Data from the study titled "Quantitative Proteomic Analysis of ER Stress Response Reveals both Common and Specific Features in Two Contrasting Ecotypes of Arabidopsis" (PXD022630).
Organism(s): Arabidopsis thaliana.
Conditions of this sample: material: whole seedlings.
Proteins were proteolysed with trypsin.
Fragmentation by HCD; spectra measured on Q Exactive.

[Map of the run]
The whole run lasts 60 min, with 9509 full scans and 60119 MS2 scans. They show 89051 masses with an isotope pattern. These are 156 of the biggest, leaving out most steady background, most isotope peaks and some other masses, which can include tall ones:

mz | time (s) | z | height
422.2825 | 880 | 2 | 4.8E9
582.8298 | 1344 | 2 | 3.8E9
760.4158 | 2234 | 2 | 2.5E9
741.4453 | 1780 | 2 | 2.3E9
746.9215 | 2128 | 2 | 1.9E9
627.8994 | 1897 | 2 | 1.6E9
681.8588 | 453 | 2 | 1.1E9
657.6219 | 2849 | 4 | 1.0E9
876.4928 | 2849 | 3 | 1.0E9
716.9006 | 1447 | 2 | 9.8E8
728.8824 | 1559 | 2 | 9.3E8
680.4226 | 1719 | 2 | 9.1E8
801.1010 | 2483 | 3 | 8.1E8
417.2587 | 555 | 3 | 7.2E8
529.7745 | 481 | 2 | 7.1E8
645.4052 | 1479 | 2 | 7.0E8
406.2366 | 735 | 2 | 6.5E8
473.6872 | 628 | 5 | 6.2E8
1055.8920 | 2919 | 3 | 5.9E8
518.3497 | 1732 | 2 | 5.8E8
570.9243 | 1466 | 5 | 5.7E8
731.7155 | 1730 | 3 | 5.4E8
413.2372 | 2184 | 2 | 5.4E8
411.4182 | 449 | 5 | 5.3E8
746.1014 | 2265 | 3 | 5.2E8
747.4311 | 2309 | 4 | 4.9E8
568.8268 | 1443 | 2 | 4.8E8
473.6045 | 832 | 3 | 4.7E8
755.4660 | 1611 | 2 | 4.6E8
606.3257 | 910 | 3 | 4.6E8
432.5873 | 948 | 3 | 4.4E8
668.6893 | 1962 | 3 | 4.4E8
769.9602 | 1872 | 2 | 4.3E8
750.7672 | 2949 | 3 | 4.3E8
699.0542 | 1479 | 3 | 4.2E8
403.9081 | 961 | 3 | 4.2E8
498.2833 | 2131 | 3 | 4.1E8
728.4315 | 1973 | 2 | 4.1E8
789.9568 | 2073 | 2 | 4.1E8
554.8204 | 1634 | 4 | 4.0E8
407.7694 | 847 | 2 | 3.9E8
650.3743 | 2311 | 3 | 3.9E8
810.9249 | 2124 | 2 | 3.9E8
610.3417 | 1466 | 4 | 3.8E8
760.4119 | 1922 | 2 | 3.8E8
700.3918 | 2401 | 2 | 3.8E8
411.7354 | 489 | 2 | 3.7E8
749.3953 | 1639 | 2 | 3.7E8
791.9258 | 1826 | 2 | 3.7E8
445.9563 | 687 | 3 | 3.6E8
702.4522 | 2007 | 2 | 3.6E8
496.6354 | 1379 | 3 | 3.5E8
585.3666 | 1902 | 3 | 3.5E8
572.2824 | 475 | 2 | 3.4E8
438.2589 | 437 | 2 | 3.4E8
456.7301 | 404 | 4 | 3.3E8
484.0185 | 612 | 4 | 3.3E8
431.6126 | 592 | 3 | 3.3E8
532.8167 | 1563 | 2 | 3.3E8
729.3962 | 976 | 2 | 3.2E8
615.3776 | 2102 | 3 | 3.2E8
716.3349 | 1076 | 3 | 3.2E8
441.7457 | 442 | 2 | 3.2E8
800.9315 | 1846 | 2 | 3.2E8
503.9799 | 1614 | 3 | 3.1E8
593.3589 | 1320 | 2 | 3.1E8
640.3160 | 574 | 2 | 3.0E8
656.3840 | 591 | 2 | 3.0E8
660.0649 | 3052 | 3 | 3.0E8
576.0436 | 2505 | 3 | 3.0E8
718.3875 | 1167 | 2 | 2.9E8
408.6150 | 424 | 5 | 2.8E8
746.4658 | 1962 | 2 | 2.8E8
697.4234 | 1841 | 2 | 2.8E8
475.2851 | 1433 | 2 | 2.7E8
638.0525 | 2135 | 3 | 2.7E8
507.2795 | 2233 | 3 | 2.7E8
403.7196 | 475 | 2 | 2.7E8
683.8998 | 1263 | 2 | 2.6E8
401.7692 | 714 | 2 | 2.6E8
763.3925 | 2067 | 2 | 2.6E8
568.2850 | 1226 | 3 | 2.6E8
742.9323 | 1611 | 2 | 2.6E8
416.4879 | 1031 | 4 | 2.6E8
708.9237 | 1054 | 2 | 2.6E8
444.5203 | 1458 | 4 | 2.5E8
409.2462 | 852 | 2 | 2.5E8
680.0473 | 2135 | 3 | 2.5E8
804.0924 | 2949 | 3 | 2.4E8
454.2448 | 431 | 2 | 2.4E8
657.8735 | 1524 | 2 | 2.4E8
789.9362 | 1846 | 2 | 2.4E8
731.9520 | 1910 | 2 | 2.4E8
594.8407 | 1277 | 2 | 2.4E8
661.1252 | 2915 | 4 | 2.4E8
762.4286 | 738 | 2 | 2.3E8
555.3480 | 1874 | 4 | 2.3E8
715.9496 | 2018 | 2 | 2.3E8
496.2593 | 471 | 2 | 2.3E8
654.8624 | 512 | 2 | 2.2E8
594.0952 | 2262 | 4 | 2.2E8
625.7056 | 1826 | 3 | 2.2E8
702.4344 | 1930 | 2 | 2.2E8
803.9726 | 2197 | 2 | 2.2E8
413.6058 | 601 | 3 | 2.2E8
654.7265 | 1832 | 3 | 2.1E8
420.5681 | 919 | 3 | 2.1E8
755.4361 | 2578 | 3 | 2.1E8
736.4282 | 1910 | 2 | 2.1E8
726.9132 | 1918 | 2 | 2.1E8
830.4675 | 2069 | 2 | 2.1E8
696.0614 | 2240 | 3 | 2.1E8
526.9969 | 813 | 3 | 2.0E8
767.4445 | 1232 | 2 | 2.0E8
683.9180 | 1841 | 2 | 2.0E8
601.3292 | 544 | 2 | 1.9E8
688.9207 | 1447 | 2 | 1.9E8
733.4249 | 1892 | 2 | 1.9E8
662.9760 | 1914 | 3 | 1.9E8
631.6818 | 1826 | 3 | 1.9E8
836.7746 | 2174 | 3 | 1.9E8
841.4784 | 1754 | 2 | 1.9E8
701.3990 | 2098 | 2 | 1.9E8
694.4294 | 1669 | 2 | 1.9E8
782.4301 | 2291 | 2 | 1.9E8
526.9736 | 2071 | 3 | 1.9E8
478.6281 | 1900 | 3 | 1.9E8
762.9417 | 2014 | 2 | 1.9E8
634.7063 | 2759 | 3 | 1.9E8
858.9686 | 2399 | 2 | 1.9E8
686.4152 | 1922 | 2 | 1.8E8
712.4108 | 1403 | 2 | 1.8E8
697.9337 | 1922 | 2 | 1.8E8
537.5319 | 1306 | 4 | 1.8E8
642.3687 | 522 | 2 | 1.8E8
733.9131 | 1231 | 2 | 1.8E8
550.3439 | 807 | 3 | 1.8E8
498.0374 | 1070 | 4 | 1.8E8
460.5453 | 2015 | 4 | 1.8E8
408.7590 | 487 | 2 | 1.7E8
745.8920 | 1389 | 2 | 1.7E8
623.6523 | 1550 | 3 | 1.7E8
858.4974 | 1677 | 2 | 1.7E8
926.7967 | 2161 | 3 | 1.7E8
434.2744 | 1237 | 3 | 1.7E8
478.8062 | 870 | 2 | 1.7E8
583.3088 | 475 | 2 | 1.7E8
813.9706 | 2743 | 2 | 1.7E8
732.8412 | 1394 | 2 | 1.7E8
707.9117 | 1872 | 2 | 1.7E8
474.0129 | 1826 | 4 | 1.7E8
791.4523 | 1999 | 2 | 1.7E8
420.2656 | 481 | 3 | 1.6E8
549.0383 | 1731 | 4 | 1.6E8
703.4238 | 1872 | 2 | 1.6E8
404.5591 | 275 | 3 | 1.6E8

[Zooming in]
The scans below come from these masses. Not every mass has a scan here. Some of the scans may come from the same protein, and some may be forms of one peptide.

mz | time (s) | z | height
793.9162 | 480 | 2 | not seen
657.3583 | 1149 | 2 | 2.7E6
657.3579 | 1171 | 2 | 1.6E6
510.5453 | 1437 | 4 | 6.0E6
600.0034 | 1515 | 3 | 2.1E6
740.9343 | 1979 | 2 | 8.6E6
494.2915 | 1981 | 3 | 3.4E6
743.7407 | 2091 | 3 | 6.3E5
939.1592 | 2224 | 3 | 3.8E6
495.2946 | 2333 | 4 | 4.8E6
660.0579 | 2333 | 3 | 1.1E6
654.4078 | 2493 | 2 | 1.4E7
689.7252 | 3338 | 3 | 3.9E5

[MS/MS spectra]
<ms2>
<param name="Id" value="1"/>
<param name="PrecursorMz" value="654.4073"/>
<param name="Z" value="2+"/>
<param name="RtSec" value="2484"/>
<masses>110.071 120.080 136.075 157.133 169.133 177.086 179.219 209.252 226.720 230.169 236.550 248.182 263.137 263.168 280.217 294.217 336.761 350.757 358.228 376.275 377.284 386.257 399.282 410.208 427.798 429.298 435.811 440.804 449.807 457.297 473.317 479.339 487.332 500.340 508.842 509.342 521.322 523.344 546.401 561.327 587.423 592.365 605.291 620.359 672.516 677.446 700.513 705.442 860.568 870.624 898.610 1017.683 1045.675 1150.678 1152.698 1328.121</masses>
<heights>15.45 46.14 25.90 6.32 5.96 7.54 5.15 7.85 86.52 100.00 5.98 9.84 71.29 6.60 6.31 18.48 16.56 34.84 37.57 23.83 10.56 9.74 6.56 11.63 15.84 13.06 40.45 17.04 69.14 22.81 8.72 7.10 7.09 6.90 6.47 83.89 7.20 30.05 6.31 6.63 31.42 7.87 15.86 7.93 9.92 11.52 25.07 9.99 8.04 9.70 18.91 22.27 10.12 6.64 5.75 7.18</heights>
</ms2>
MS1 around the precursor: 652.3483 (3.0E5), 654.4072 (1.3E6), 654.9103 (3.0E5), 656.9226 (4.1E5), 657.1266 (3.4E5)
Fragment assignments: 263.137 (y2); 410.208 (y3); 587.423 (b1); 700.513 (b2); 898.610 (b4); 449.807 (b4++); 1045.675 (b5); 523.344 (b5++); 440.804 (b4-H2O++); 672.516 (a2); 870.624 (a4); 1017.683 (a5); 120.080 (immonium F); 230.169 (tag ion)
Candidate: [TMT6plex]-K[TMT6plex]LPTFPF 0.95

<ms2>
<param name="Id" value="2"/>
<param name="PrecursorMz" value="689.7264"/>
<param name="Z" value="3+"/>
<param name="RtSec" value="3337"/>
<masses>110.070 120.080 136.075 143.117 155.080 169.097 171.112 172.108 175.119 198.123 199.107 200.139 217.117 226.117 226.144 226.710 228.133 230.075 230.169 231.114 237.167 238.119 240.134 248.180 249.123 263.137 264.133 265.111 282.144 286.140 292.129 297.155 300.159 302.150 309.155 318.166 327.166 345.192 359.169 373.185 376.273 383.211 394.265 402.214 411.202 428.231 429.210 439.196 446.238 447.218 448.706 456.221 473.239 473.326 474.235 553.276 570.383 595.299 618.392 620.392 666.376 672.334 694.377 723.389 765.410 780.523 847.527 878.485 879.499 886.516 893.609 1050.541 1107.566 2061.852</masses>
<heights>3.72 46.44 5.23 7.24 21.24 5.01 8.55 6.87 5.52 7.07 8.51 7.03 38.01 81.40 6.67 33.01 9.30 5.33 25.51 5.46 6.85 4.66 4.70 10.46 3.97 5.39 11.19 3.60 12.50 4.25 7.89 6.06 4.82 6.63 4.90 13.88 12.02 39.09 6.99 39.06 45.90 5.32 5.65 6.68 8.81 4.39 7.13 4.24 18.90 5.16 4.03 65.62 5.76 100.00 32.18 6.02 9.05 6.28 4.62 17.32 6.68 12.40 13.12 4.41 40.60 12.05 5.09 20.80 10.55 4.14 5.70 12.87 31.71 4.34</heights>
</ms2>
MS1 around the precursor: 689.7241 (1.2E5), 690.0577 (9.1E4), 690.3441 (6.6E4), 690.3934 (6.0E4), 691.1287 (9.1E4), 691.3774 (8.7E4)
Fragment assignments: 376.273 (y1); 473.326 (y2); 237.167 (y2++); 620.392 (y3); 847.527 (y5); 595.299 (b2); 694.377 (b3); 765.410 (b4); 878.485 (b5); 1050.541 (b7); 1107.566 (b8); 666.376 (a3); 230.075 (internal GDG); 286.140 (internal LGD); 120.080 (immonium F); 230.169 (tag ion); 879.499 (b5 isotope)
Candidate: [TMT6plex]-FW[Dioxidation]VALGDGINLFPK[TMT6plex] 0.90

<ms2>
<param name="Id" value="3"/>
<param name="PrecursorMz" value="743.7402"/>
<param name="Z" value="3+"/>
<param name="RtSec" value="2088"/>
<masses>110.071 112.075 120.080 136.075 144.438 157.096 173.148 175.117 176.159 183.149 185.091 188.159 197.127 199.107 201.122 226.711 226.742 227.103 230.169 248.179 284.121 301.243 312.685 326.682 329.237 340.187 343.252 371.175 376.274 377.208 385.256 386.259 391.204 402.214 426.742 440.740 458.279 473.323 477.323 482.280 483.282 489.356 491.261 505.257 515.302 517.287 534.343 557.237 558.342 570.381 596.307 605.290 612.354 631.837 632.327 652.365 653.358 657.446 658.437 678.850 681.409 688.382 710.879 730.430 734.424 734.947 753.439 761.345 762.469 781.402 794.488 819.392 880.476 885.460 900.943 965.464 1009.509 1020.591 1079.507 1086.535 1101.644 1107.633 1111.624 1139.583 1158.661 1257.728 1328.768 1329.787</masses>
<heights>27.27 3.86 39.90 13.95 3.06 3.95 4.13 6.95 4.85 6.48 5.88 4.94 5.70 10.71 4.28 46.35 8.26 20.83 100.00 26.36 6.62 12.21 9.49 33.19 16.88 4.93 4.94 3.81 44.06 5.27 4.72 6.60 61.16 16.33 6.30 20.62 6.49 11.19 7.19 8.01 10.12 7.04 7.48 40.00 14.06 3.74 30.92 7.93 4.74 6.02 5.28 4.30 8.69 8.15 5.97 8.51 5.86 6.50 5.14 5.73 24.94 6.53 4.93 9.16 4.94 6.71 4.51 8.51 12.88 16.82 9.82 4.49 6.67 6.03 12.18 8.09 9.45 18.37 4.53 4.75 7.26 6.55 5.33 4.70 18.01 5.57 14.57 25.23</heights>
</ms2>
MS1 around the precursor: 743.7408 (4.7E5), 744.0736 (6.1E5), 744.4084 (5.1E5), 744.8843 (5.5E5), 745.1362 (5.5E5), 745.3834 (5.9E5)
Fragment assignments: 376.274 (y1); 477.323 (y2); 534.343 (y3); 681.409 (y4); 794.488 (y5); 1020.591 (y7); 1107.633 (y8); 402.214 (b2); 515.302 (b3); 652.365 (b4); 326.682 (b4++); 781.402 (b5); 391.204 (b5++); 880.476 (b6); 440.740 (b6++); 1009.509 (b7); 505.257 (b7++); 596.307 (b9-H2O++); 157.096 (internal SP-CO); 185.091 (internal SP); 199.107 (internal PE-CO); 201.122 (internal LS); 227.103 (internal PE); 340.187 (internal PEL); 110.071 (immonium H); 120.080 (immonium F); 230.169 (tag ion); 653.358 (b4 isotope)
Candidate: [TMT6plex]-GDLHEVELSPELFGTK[TMT6plex] 0.99
Further peaks fit a co-eluting peptide: [TMT6plex]-VGPEIC[Carbamidomethyl]LLK[TMT6plex], 2+, precursor 743.95. Ions: 386.259 (b2); 489.356 (y2); 612.354 (b4); 762.469 (y4); 885.460 (b6); 1101.644 (y7); 1111.624 (b8); 1158.661 (y8)

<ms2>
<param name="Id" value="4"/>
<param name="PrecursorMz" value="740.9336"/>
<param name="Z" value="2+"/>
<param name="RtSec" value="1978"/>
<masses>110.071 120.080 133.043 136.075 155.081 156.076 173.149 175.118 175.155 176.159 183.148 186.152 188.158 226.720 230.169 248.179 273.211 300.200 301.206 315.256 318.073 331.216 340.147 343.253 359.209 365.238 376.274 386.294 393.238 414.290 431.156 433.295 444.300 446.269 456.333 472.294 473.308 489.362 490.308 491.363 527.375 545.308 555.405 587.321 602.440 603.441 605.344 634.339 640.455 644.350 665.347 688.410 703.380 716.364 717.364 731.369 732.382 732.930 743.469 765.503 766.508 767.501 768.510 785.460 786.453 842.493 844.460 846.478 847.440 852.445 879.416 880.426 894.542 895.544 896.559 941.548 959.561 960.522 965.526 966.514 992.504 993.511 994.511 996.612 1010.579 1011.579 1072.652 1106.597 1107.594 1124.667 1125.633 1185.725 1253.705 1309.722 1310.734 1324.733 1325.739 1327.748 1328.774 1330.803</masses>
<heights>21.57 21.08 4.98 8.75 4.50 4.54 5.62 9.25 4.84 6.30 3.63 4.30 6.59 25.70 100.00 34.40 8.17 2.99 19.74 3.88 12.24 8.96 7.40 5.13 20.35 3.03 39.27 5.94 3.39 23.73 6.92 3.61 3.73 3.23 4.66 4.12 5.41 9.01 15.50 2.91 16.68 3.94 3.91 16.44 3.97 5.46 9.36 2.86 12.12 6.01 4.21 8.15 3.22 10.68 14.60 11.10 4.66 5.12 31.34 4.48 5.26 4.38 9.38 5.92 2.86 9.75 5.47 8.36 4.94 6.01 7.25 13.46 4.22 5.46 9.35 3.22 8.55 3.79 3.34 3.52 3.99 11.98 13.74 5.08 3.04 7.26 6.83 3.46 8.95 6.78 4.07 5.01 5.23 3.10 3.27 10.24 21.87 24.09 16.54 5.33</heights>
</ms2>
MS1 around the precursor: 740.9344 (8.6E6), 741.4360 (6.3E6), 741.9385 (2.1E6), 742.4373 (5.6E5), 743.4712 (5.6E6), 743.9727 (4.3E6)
Fragment assignments: 376.274 (y1); 489.362 (y2); 602.440 (y3); 765.503 (y4); 894.542 (y5); 359.209 (b1); 472.294 (b2); 587.321 (b3); 716.364 (b4); 879.416 (b5); 992.504 (b6); 331.216 (a1); 444.300 (a2); 136.075 (immonium Y); 230.169 (tag ion)
Candidate: [TMT6plex]-EIDEYLLK[TMT6plex] 0.99

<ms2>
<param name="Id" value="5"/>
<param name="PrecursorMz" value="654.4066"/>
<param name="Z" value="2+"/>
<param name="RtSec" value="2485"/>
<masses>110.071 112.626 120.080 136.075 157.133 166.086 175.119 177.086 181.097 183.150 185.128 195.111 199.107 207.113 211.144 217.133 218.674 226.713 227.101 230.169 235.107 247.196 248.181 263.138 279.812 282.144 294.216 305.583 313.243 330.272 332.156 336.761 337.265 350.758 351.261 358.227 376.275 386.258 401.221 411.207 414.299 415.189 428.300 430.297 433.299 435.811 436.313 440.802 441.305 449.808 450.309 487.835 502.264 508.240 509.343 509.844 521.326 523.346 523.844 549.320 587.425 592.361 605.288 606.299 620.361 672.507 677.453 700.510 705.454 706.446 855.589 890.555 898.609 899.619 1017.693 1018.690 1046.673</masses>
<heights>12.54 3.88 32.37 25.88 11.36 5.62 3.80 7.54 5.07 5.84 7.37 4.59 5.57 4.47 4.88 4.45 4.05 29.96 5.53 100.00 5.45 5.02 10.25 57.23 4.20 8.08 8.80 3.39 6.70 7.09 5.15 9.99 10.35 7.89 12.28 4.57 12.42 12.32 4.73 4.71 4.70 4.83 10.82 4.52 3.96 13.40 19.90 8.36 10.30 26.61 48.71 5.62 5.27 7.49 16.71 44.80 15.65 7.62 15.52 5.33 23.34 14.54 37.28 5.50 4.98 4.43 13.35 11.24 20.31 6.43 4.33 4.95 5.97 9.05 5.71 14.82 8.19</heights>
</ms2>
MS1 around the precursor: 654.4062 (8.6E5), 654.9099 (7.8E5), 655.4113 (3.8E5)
Same precursor as scan 1 and at about the same time. Recurring here: that scan's b1, b2, b4, b4++, b5++ and y2.
Fragment assignments: 166.086 (y1); 263.138 (y2); 587.425 (b1); 700.510 (b2); 898.609 (b4); 449.808 (b4++); 523.346 (b5++); 440.802 (b4-H2O++); 120.080 (immonium F); 230.169 (tag ion)
Candidate: [TMT6plex]-K[TMT6plex]LPTFPF 0.99

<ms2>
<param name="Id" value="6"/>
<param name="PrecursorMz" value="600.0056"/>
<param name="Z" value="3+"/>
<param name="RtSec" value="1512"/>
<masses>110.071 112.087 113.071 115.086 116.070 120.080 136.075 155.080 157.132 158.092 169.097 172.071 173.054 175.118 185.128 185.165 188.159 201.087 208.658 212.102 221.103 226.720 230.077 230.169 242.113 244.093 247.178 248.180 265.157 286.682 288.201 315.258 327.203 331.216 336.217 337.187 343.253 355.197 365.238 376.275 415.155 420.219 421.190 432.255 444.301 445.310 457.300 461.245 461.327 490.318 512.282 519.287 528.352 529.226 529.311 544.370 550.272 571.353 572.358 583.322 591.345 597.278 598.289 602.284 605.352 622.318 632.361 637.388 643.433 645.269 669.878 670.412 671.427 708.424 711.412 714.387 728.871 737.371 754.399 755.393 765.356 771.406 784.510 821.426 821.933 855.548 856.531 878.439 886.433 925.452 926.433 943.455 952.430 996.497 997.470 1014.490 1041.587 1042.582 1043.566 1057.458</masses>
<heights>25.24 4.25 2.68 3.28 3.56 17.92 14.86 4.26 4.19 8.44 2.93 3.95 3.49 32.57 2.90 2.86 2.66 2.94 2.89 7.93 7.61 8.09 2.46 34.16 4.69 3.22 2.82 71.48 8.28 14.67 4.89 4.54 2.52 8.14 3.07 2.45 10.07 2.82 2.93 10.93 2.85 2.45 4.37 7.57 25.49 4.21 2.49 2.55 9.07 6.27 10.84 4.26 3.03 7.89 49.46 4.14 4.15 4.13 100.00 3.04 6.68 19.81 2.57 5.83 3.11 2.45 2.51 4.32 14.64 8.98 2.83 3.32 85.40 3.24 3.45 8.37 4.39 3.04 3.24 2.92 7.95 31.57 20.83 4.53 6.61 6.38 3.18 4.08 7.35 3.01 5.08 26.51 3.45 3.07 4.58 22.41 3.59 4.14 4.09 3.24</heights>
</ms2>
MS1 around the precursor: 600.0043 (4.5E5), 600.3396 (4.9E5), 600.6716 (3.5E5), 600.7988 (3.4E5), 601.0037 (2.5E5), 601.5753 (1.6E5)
Fragment assignments: 175.118 (y1); 288.201 (y2); 432.255 (y4); 529.311 (y5); 265.157 (y5++); 714.387 (y7); 771.406 (y8); 886.433 (y9); 943.455 (y10); 1014.490 (y11); 331.216 (b1); 444.301 (b2); 572.358 (b3); 671.427 (b4); 784.510 (b5); 855.548 (b6); 158.092 (y1-NH3); 512.282 (y5-NH3); 583.322 (y6-NH3); 925.452 (y10-H2O); 926.433 (y10-NH3); 997.470 (y11-NH3); 643.433 (a4); 155.080 (internal PG); 157.132 (internal LA-CO); 169.097 (internal AP); 172.071 (internal GN); 173.054 (internal GD); 185.128 (internal LA); 230.077 (internal GDG); 242.113 (internal PGS); 244.093 (internal AGD); 355.197 (internal PGSI); 112.087 (immonium R-NH3); 230.169 (tag ion); 445.310 (b2 isotope)
Candidate: [TMT6plex]-TIQVLAGDGNAPGSIR 0.99

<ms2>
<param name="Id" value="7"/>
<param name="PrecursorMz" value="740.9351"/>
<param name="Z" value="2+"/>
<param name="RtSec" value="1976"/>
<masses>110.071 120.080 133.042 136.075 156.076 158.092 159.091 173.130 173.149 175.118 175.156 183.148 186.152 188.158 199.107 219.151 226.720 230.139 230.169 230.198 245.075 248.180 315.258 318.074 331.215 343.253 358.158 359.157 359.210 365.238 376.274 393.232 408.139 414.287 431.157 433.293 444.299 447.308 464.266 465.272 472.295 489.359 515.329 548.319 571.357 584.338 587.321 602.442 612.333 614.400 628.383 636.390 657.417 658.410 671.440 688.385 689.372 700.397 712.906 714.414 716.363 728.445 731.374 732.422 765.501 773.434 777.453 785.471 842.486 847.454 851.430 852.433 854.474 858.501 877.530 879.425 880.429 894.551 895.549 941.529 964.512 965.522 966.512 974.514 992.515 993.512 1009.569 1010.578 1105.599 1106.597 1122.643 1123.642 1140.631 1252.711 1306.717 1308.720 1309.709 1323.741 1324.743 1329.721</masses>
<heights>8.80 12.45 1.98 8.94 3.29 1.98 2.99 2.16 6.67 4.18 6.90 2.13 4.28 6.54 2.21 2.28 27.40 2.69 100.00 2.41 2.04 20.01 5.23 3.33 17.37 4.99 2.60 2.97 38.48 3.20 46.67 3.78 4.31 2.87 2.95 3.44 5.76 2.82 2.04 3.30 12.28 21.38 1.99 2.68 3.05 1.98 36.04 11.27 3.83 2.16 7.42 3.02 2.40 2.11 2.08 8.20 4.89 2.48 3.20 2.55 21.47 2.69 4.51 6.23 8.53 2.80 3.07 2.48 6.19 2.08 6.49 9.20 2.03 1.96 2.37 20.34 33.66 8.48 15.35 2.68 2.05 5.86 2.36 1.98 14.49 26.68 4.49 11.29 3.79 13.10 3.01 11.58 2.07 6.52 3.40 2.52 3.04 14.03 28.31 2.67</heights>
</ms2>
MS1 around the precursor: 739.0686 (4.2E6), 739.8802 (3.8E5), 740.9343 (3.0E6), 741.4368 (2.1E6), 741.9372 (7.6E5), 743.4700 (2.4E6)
Same precursor as scan 4 and at about the same time. Recurring here: that scan's b4, b5, b6, y1, y2, y3, y4 and y5.
Fragment assignments: 376.274 (y1); 489.359 (y2); 602.442 (y3); 765.501 (y4); 894.551 (y5); 1009.569 (y6); 1122.643 (y7); 359.210 (b1); 472.295 (b2); 587.321 (b3); 716.363 (b4); 879.425 (b5); 992.515 (b6); 1105.599 (b7); 877.530 (y5-NH3); 974.514 (b6-H2O); 331.215 (a1); 444.299 (a2); 851.430 (a5); 964.512 (a6); 732.422 (precursor-NH3++); 358.158 (internal IDE); 408.139 (internal DEY); 136.075 (immonium Y); 230.169 (tag ion)
Candidate: [TMT6plex]-EIDEYLLK[TMT6plex] 0.99

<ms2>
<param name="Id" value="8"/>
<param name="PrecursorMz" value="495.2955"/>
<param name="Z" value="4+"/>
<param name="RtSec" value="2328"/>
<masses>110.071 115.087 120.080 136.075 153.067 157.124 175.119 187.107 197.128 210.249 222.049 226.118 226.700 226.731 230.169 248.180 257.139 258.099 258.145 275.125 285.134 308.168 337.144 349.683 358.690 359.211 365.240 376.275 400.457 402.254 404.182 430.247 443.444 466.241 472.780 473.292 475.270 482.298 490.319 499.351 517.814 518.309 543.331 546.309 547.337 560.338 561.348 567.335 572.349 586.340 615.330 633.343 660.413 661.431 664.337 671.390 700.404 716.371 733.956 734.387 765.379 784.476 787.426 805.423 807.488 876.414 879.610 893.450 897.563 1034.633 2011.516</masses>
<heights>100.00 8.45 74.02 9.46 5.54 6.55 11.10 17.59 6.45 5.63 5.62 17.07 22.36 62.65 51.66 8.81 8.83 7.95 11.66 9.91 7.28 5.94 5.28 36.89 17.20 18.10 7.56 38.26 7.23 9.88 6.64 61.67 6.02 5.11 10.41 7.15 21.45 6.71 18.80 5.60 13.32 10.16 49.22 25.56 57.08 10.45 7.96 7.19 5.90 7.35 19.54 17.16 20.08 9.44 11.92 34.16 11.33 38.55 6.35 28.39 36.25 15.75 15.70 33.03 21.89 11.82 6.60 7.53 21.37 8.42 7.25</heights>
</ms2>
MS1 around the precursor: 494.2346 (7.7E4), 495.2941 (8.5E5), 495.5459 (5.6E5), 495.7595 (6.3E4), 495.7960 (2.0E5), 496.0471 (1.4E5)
Fragment assignments: 376.275 (y1); 490.319 (y2); 547.337 (y3); 660.413 (y4); 807.488 (y5); 472.780 (y6++); 359.211 (b1); 430.247 (b2); 543.331 (b3); 671.390 (b4); 784.476 (b5); 897.563 (b6); 1034.633 (b7); 517.814 (b7++); 586.340 (b8++); 473.292 (y2-NH3); 402.254 (a2); 257.139 (internal HF-CO); 275.125 (internal HH); 285.134 (internal HF); 110.071 (immonium H); 120.080 (immonium F); 230.169 (tag ion); 518.309 (b7++ isotope)
Candidate: [TMT6plex]-EALQLIHHFLGNK[TMT6plex] 0.99

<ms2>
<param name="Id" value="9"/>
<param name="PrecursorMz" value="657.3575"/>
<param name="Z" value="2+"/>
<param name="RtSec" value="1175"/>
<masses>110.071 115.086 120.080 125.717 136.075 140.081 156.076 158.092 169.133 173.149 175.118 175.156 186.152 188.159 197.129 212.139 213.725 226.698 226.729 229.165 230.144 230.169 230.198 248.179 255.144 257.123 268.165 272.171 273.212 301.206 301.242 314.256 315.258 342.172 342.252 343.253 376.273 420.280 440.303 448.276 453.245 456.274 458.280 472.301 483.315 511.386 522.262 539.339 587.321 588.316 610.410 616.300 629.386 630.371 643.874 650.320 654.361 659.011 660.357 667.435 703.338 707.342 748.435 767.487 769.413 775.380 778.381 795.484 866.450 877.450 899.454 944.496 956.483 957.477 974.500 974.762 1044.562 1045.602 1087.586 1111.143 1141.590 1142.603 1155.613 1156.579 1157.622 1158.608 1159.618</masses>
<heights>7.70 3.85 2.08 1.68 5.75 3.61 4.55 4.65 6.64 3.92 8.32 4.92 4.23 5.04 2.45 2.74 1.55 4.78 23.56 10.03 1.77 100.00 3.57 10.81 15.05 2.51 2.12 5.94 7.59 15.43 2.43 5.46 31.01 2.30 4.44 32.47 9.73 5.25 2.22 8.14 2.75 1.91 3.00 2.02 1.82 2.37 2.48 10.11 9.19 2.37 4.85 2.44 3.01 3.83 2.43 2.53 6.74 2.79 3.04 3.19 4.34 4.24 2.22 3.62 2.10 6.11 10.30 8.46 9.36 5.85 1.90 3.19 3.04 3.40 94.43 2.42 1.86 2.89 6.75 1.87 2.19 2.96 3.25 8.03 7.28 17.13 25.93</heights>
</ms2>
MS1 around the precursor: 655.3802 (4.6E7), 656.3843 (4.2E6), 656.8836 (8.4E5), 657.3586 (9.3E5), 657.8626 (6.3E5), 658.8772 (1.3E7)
Fragment assignments: 376.273 (y1); 539.339 (y2); 654.361 (y3); 769.413 (y4); 866.450 (y5); 301.206 (b1); 448.276 (b2); 660.357 (b4); 775.380 (b5); 273.212 (a1); 420.280 (a2); 120.080 (immonium F); 136.075 (immonium Y); 230.169 (tag ion)
Candidate: [TMT6plex]-AFPN[Deamidated]DYK[TMT6plex] 0.90

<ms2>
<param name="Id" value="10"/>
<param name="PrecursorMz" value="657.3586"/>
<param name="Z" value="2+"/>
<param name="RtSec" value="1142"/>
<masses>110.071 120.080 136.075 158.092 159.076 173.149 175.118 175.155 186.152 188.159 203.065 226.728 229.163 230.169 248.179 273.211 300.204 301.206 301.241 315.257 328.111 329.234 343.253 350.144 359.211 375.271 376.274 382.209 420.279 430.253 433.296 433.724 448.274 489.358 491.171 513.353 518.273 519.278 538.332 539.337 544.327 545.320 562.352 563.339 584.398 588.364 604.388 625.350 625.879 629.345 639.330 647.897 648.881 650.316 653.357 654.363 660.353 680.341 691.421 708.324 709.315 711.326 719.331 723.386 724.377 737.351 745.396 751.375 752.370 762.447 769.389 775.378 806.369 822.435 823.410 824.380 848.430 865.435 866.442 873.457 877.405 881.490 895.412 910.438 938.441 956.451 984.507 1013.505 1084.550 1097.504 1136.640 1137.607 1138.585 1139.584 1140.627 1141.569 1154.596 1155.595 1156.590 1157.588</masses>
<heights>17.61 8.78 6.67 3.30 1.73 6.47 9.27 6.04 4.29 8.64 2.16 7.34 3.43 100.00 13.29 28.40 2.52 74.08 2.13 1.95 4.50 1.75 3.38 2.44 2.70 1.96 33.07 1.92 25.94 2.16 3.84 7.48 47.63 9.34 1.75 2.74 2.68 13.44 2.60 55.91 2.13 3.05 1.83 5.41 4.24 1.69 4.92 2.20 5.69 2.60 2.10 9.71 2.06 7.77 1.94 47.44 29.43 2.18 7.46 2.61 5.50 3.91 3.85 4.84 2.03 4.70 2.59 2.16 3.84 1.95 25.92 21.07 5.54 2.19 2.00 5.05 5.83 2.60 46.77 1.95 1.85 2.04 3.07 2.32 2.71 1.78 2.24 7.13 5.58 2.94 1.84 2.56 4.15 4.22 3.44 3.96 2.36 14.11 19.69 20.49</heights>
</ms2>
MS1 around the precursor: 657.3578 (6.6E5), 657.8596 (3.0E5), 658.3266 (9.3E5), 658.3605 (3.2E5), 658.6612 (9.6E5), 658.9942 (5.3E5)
Same precursor as scan 9. Recurring here: that scan's b1, b2, b4, b5, y1, y2, y3 and y5.
Fragment assignments: 376.274 (y1); 539.337 (y2); 654.363 (y3); 769.389 (y4); 866.442 (y5); 433.724 (y5++); 1013.505 (y6); 301.206 (b1); 448.274 (b2); 660.353 (b4); 775.378 (b5); 938.441 (b6); 751.375 (y4-H2O); 848.430 (y5-H2O); 273.211 (a1); 420.279 (a2); 910.438 (a6); 328.111 (internal PN[Deamidated]D); 491.171 (internal PN[Deamidated]DY); 120.080 (immonium F); 136.075 (immonium Y); 230.169 (tag ion)
Candidate: [TMT6plex]-AFPN[Deamidated]DYK[TMT6plex] 0.99

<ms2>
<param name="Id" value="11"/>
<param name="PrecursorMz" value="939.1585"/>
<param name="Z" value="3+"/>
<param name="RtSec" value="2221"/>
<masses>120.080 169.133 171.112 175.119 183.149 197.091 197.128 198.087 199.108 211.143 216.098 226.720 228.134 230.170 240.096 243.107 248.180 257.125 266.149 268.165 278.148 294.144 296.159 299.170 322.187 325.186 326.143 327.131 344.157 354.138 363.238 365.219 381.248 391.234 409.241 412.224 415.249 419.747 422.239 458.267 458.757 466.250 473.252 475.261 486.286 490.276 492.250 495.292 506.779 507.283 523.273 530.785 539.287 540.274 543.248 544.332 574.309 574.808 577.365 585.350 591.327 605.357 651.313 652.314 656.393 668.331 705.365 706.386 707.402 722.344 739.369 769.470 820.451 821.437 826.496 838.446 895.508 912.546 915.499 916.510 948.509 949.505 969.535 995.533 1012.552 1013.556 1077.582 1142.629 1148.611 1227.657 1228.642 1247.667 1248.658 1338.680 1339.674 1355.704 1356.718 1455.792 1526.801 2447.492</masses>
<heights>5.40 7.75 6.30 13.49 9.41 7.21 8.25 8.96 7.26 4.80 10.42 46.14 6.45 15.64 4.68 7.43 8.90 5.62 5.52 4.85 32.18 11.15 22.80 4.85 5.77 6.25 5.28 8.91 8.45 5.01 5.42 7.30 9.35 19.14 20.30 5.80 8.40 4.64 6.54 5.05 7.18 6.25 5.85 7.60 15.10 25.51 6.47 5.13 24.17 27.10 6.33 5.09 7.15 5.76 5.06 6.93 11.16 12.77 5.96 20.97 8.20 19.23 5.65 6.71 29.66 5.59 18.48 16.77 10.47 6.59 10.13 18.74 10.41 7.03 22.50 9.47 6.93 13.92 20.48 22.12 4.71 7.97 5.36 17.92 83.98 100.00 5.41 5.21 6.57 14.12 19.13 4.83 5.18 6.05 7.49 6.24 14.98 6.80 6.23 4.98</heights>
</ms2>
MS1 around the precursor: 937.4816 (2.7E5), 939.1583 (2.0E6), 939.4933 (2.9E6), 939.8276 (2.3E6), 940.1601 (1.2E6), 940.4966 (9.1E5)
Fragment assignments: 175.119 (y1); 322.187 (y2); 490.276 (y4); 591.327 (y5); 296.159 (y5++); 705.365 (y6); 915.499 (y8); 458.267 (y8++); 1012.552 (y9); 506.779 (y9++); 1227.657 (y11); 1355.704 (y12); 948.509 (y17++); 473.252 (y4-NH3); 574.309 (y5-NH3); 995.533 (y9-NH3); 1338.680 (y12-NH3); 197.091 (b2-H2O); 294.144 (b3-H2O); 492.250 (b5-H2O); 299.170 (internal QAV); 325.186 (internal PIN); 326.143 (internal TNQ-H2O); 344.157 (internal TNQ); 409.241 (internal PPTL); 412.224 (internal PVTN); 422.239 (internal PPIN); 540.274 (internal PVTNQ); 605.357 (internal PPTLPV); 668.331 (internal PVTNQQ); 120.080 (immonium F); 507.283 (y9++ isotope); 916.510 (y8 isotope); 1013.556 (y9 isotope); 1228.642 (y11 isotope); 1339.674 (y12-NH3 isotope)
Candidate: [Acetyl]-ATPPTLPVTNQQAVQSQPPINTPAFR 0.90

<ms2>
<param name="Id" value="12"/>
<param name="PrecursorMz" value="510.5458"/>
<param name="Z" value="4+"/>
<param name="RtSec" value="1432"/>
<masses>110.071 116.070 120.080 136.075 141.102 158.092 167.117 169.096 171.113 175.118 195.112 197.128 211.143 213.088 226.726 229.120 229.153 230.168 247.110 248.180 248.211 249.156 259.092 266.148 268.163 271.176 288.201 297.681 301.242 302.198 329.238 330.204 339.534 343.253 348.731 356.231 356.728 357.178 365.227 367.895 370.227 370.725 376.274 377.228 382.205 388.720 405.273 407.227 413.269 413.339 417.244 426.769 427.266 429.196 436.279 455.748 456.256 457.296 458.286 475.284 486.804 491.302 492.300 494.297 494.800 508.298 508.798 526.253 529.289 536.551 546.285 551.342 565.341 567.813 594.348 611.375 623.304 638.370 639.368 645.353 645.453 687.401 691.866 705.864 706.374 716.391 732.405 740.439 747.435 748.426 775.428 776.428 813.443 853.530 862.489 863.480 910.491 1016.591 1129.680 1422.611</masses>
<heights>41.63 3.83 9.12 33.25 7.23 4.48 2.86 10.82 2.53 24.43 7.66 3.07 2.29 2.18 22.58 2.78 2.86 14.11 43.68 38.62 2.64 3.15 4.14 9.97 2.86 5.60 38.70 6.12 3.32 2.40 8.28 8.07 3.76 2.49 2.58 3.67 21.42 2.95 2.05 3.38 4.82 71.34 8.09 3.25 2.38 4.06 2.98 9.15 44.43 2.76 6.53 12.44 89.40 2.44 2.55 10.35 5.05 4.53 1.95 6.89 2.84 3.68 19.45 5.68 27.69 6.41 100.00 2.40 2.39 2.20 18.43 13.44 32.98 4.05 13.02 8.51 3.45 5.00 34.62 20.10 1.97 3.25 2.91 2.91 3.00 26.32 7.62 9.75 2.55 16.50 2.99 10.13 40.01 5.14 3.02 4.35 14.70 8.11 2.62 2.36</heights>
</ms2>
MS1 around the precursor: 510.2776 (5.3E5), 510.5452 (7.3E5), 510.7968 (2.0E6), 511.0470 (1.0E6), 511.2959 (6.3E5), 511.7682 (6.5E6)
Fragment assignments: none made
Candidate: unknown

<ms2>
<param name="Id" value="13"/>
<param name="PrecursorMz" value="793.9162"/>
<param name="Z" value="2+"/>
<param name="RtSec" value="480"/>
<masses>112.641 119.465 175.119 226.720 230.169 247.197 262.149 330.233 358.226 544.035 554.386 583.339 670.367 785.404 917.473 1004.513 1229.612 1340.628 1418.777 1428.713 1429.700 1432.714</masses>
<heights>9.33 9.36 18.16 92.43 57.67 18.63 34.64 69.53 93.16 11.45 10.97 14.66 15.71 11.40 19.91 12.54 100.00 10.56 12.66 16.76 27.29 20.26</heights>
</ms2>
Fragment assignments: 175.119 (y1); 262.149 (y2); 917.473 (y9); 1004.513 (y10); 1229.612 (y12); 358.226 (b1); 583.339 (b3); 670.367 (b4); 330.233 (a1); 785.404 (precursor-NH3++); 230.169 (tag ion)
Candidate: [TMT6plex]-QPQSPAVSATESR 0.90

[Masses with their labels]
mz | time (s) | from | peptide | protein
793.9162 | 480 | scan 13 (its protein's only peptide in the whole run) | [TMT6plex]-QPQSPAVSATESR | At3g10130 (rests on one peptide)
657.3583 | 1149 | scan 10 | [TMT6plex]-AFPN[Deamidated]DYK[TMT6plex] | MLP423
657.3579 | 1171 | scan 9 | [TMT6plex]-AFPN[Deamidated]DYK[TMT6plex] | MLP423
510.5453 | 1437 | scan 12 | unknown | -
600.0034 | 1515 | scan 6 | [TMT6plex]-TIQVLAGDGNAPGSIR | MLP423
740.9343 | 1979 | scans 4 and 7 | [TMT6plex]-EIDEYLLK[TMT6plex] | MLP423
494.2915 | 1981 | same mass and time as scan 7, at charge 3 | [TMT6plex]-EIDEYLLK[TMT6plex] | MLP423
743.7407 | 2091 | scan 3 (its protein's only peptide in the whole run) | [TMT6plex]-GDLHEVELSPELFGTK[TMT6plex] | MTB (rests on one peptide)
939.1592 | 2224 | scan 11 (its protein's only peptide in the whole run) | [Acetyl]-ATPPTLPVTNQQAVQSQPPINTPAFR | PRA1B1 (rests on one peptide)
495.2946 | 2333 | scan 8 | [TMT6plex]-EALQLIHHFLGNK[TMT6plex] | SCPL34
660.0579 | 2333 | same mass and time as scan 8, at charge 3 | [TMT6plex]-EALQLIHHFLGNK[TMT6plex] | SCPL34
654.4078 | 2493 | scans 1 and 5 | [TMT6plex]-K[TMT6plex]LPTFPF | SCPL34
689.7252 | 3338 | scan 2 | [TMT6plex]-FW[Dioxidation]VALGDGINLFPK[TMT6plex] | MLP423

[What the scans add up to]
- Scans 1, 5 and 8: 2 peptides of Serine carboxypeptidase-like 34 (SCPL34, Q0WPR4). These scans cover residues 480-499 of its 499 residues.
- Scans 2, 4, 6, 7, 9 and 10: 4 peptides of MLP-like protein 423 (MLP423, Q93VR4). These scans cover residues 20-56 and 144-151 of its 155 residues.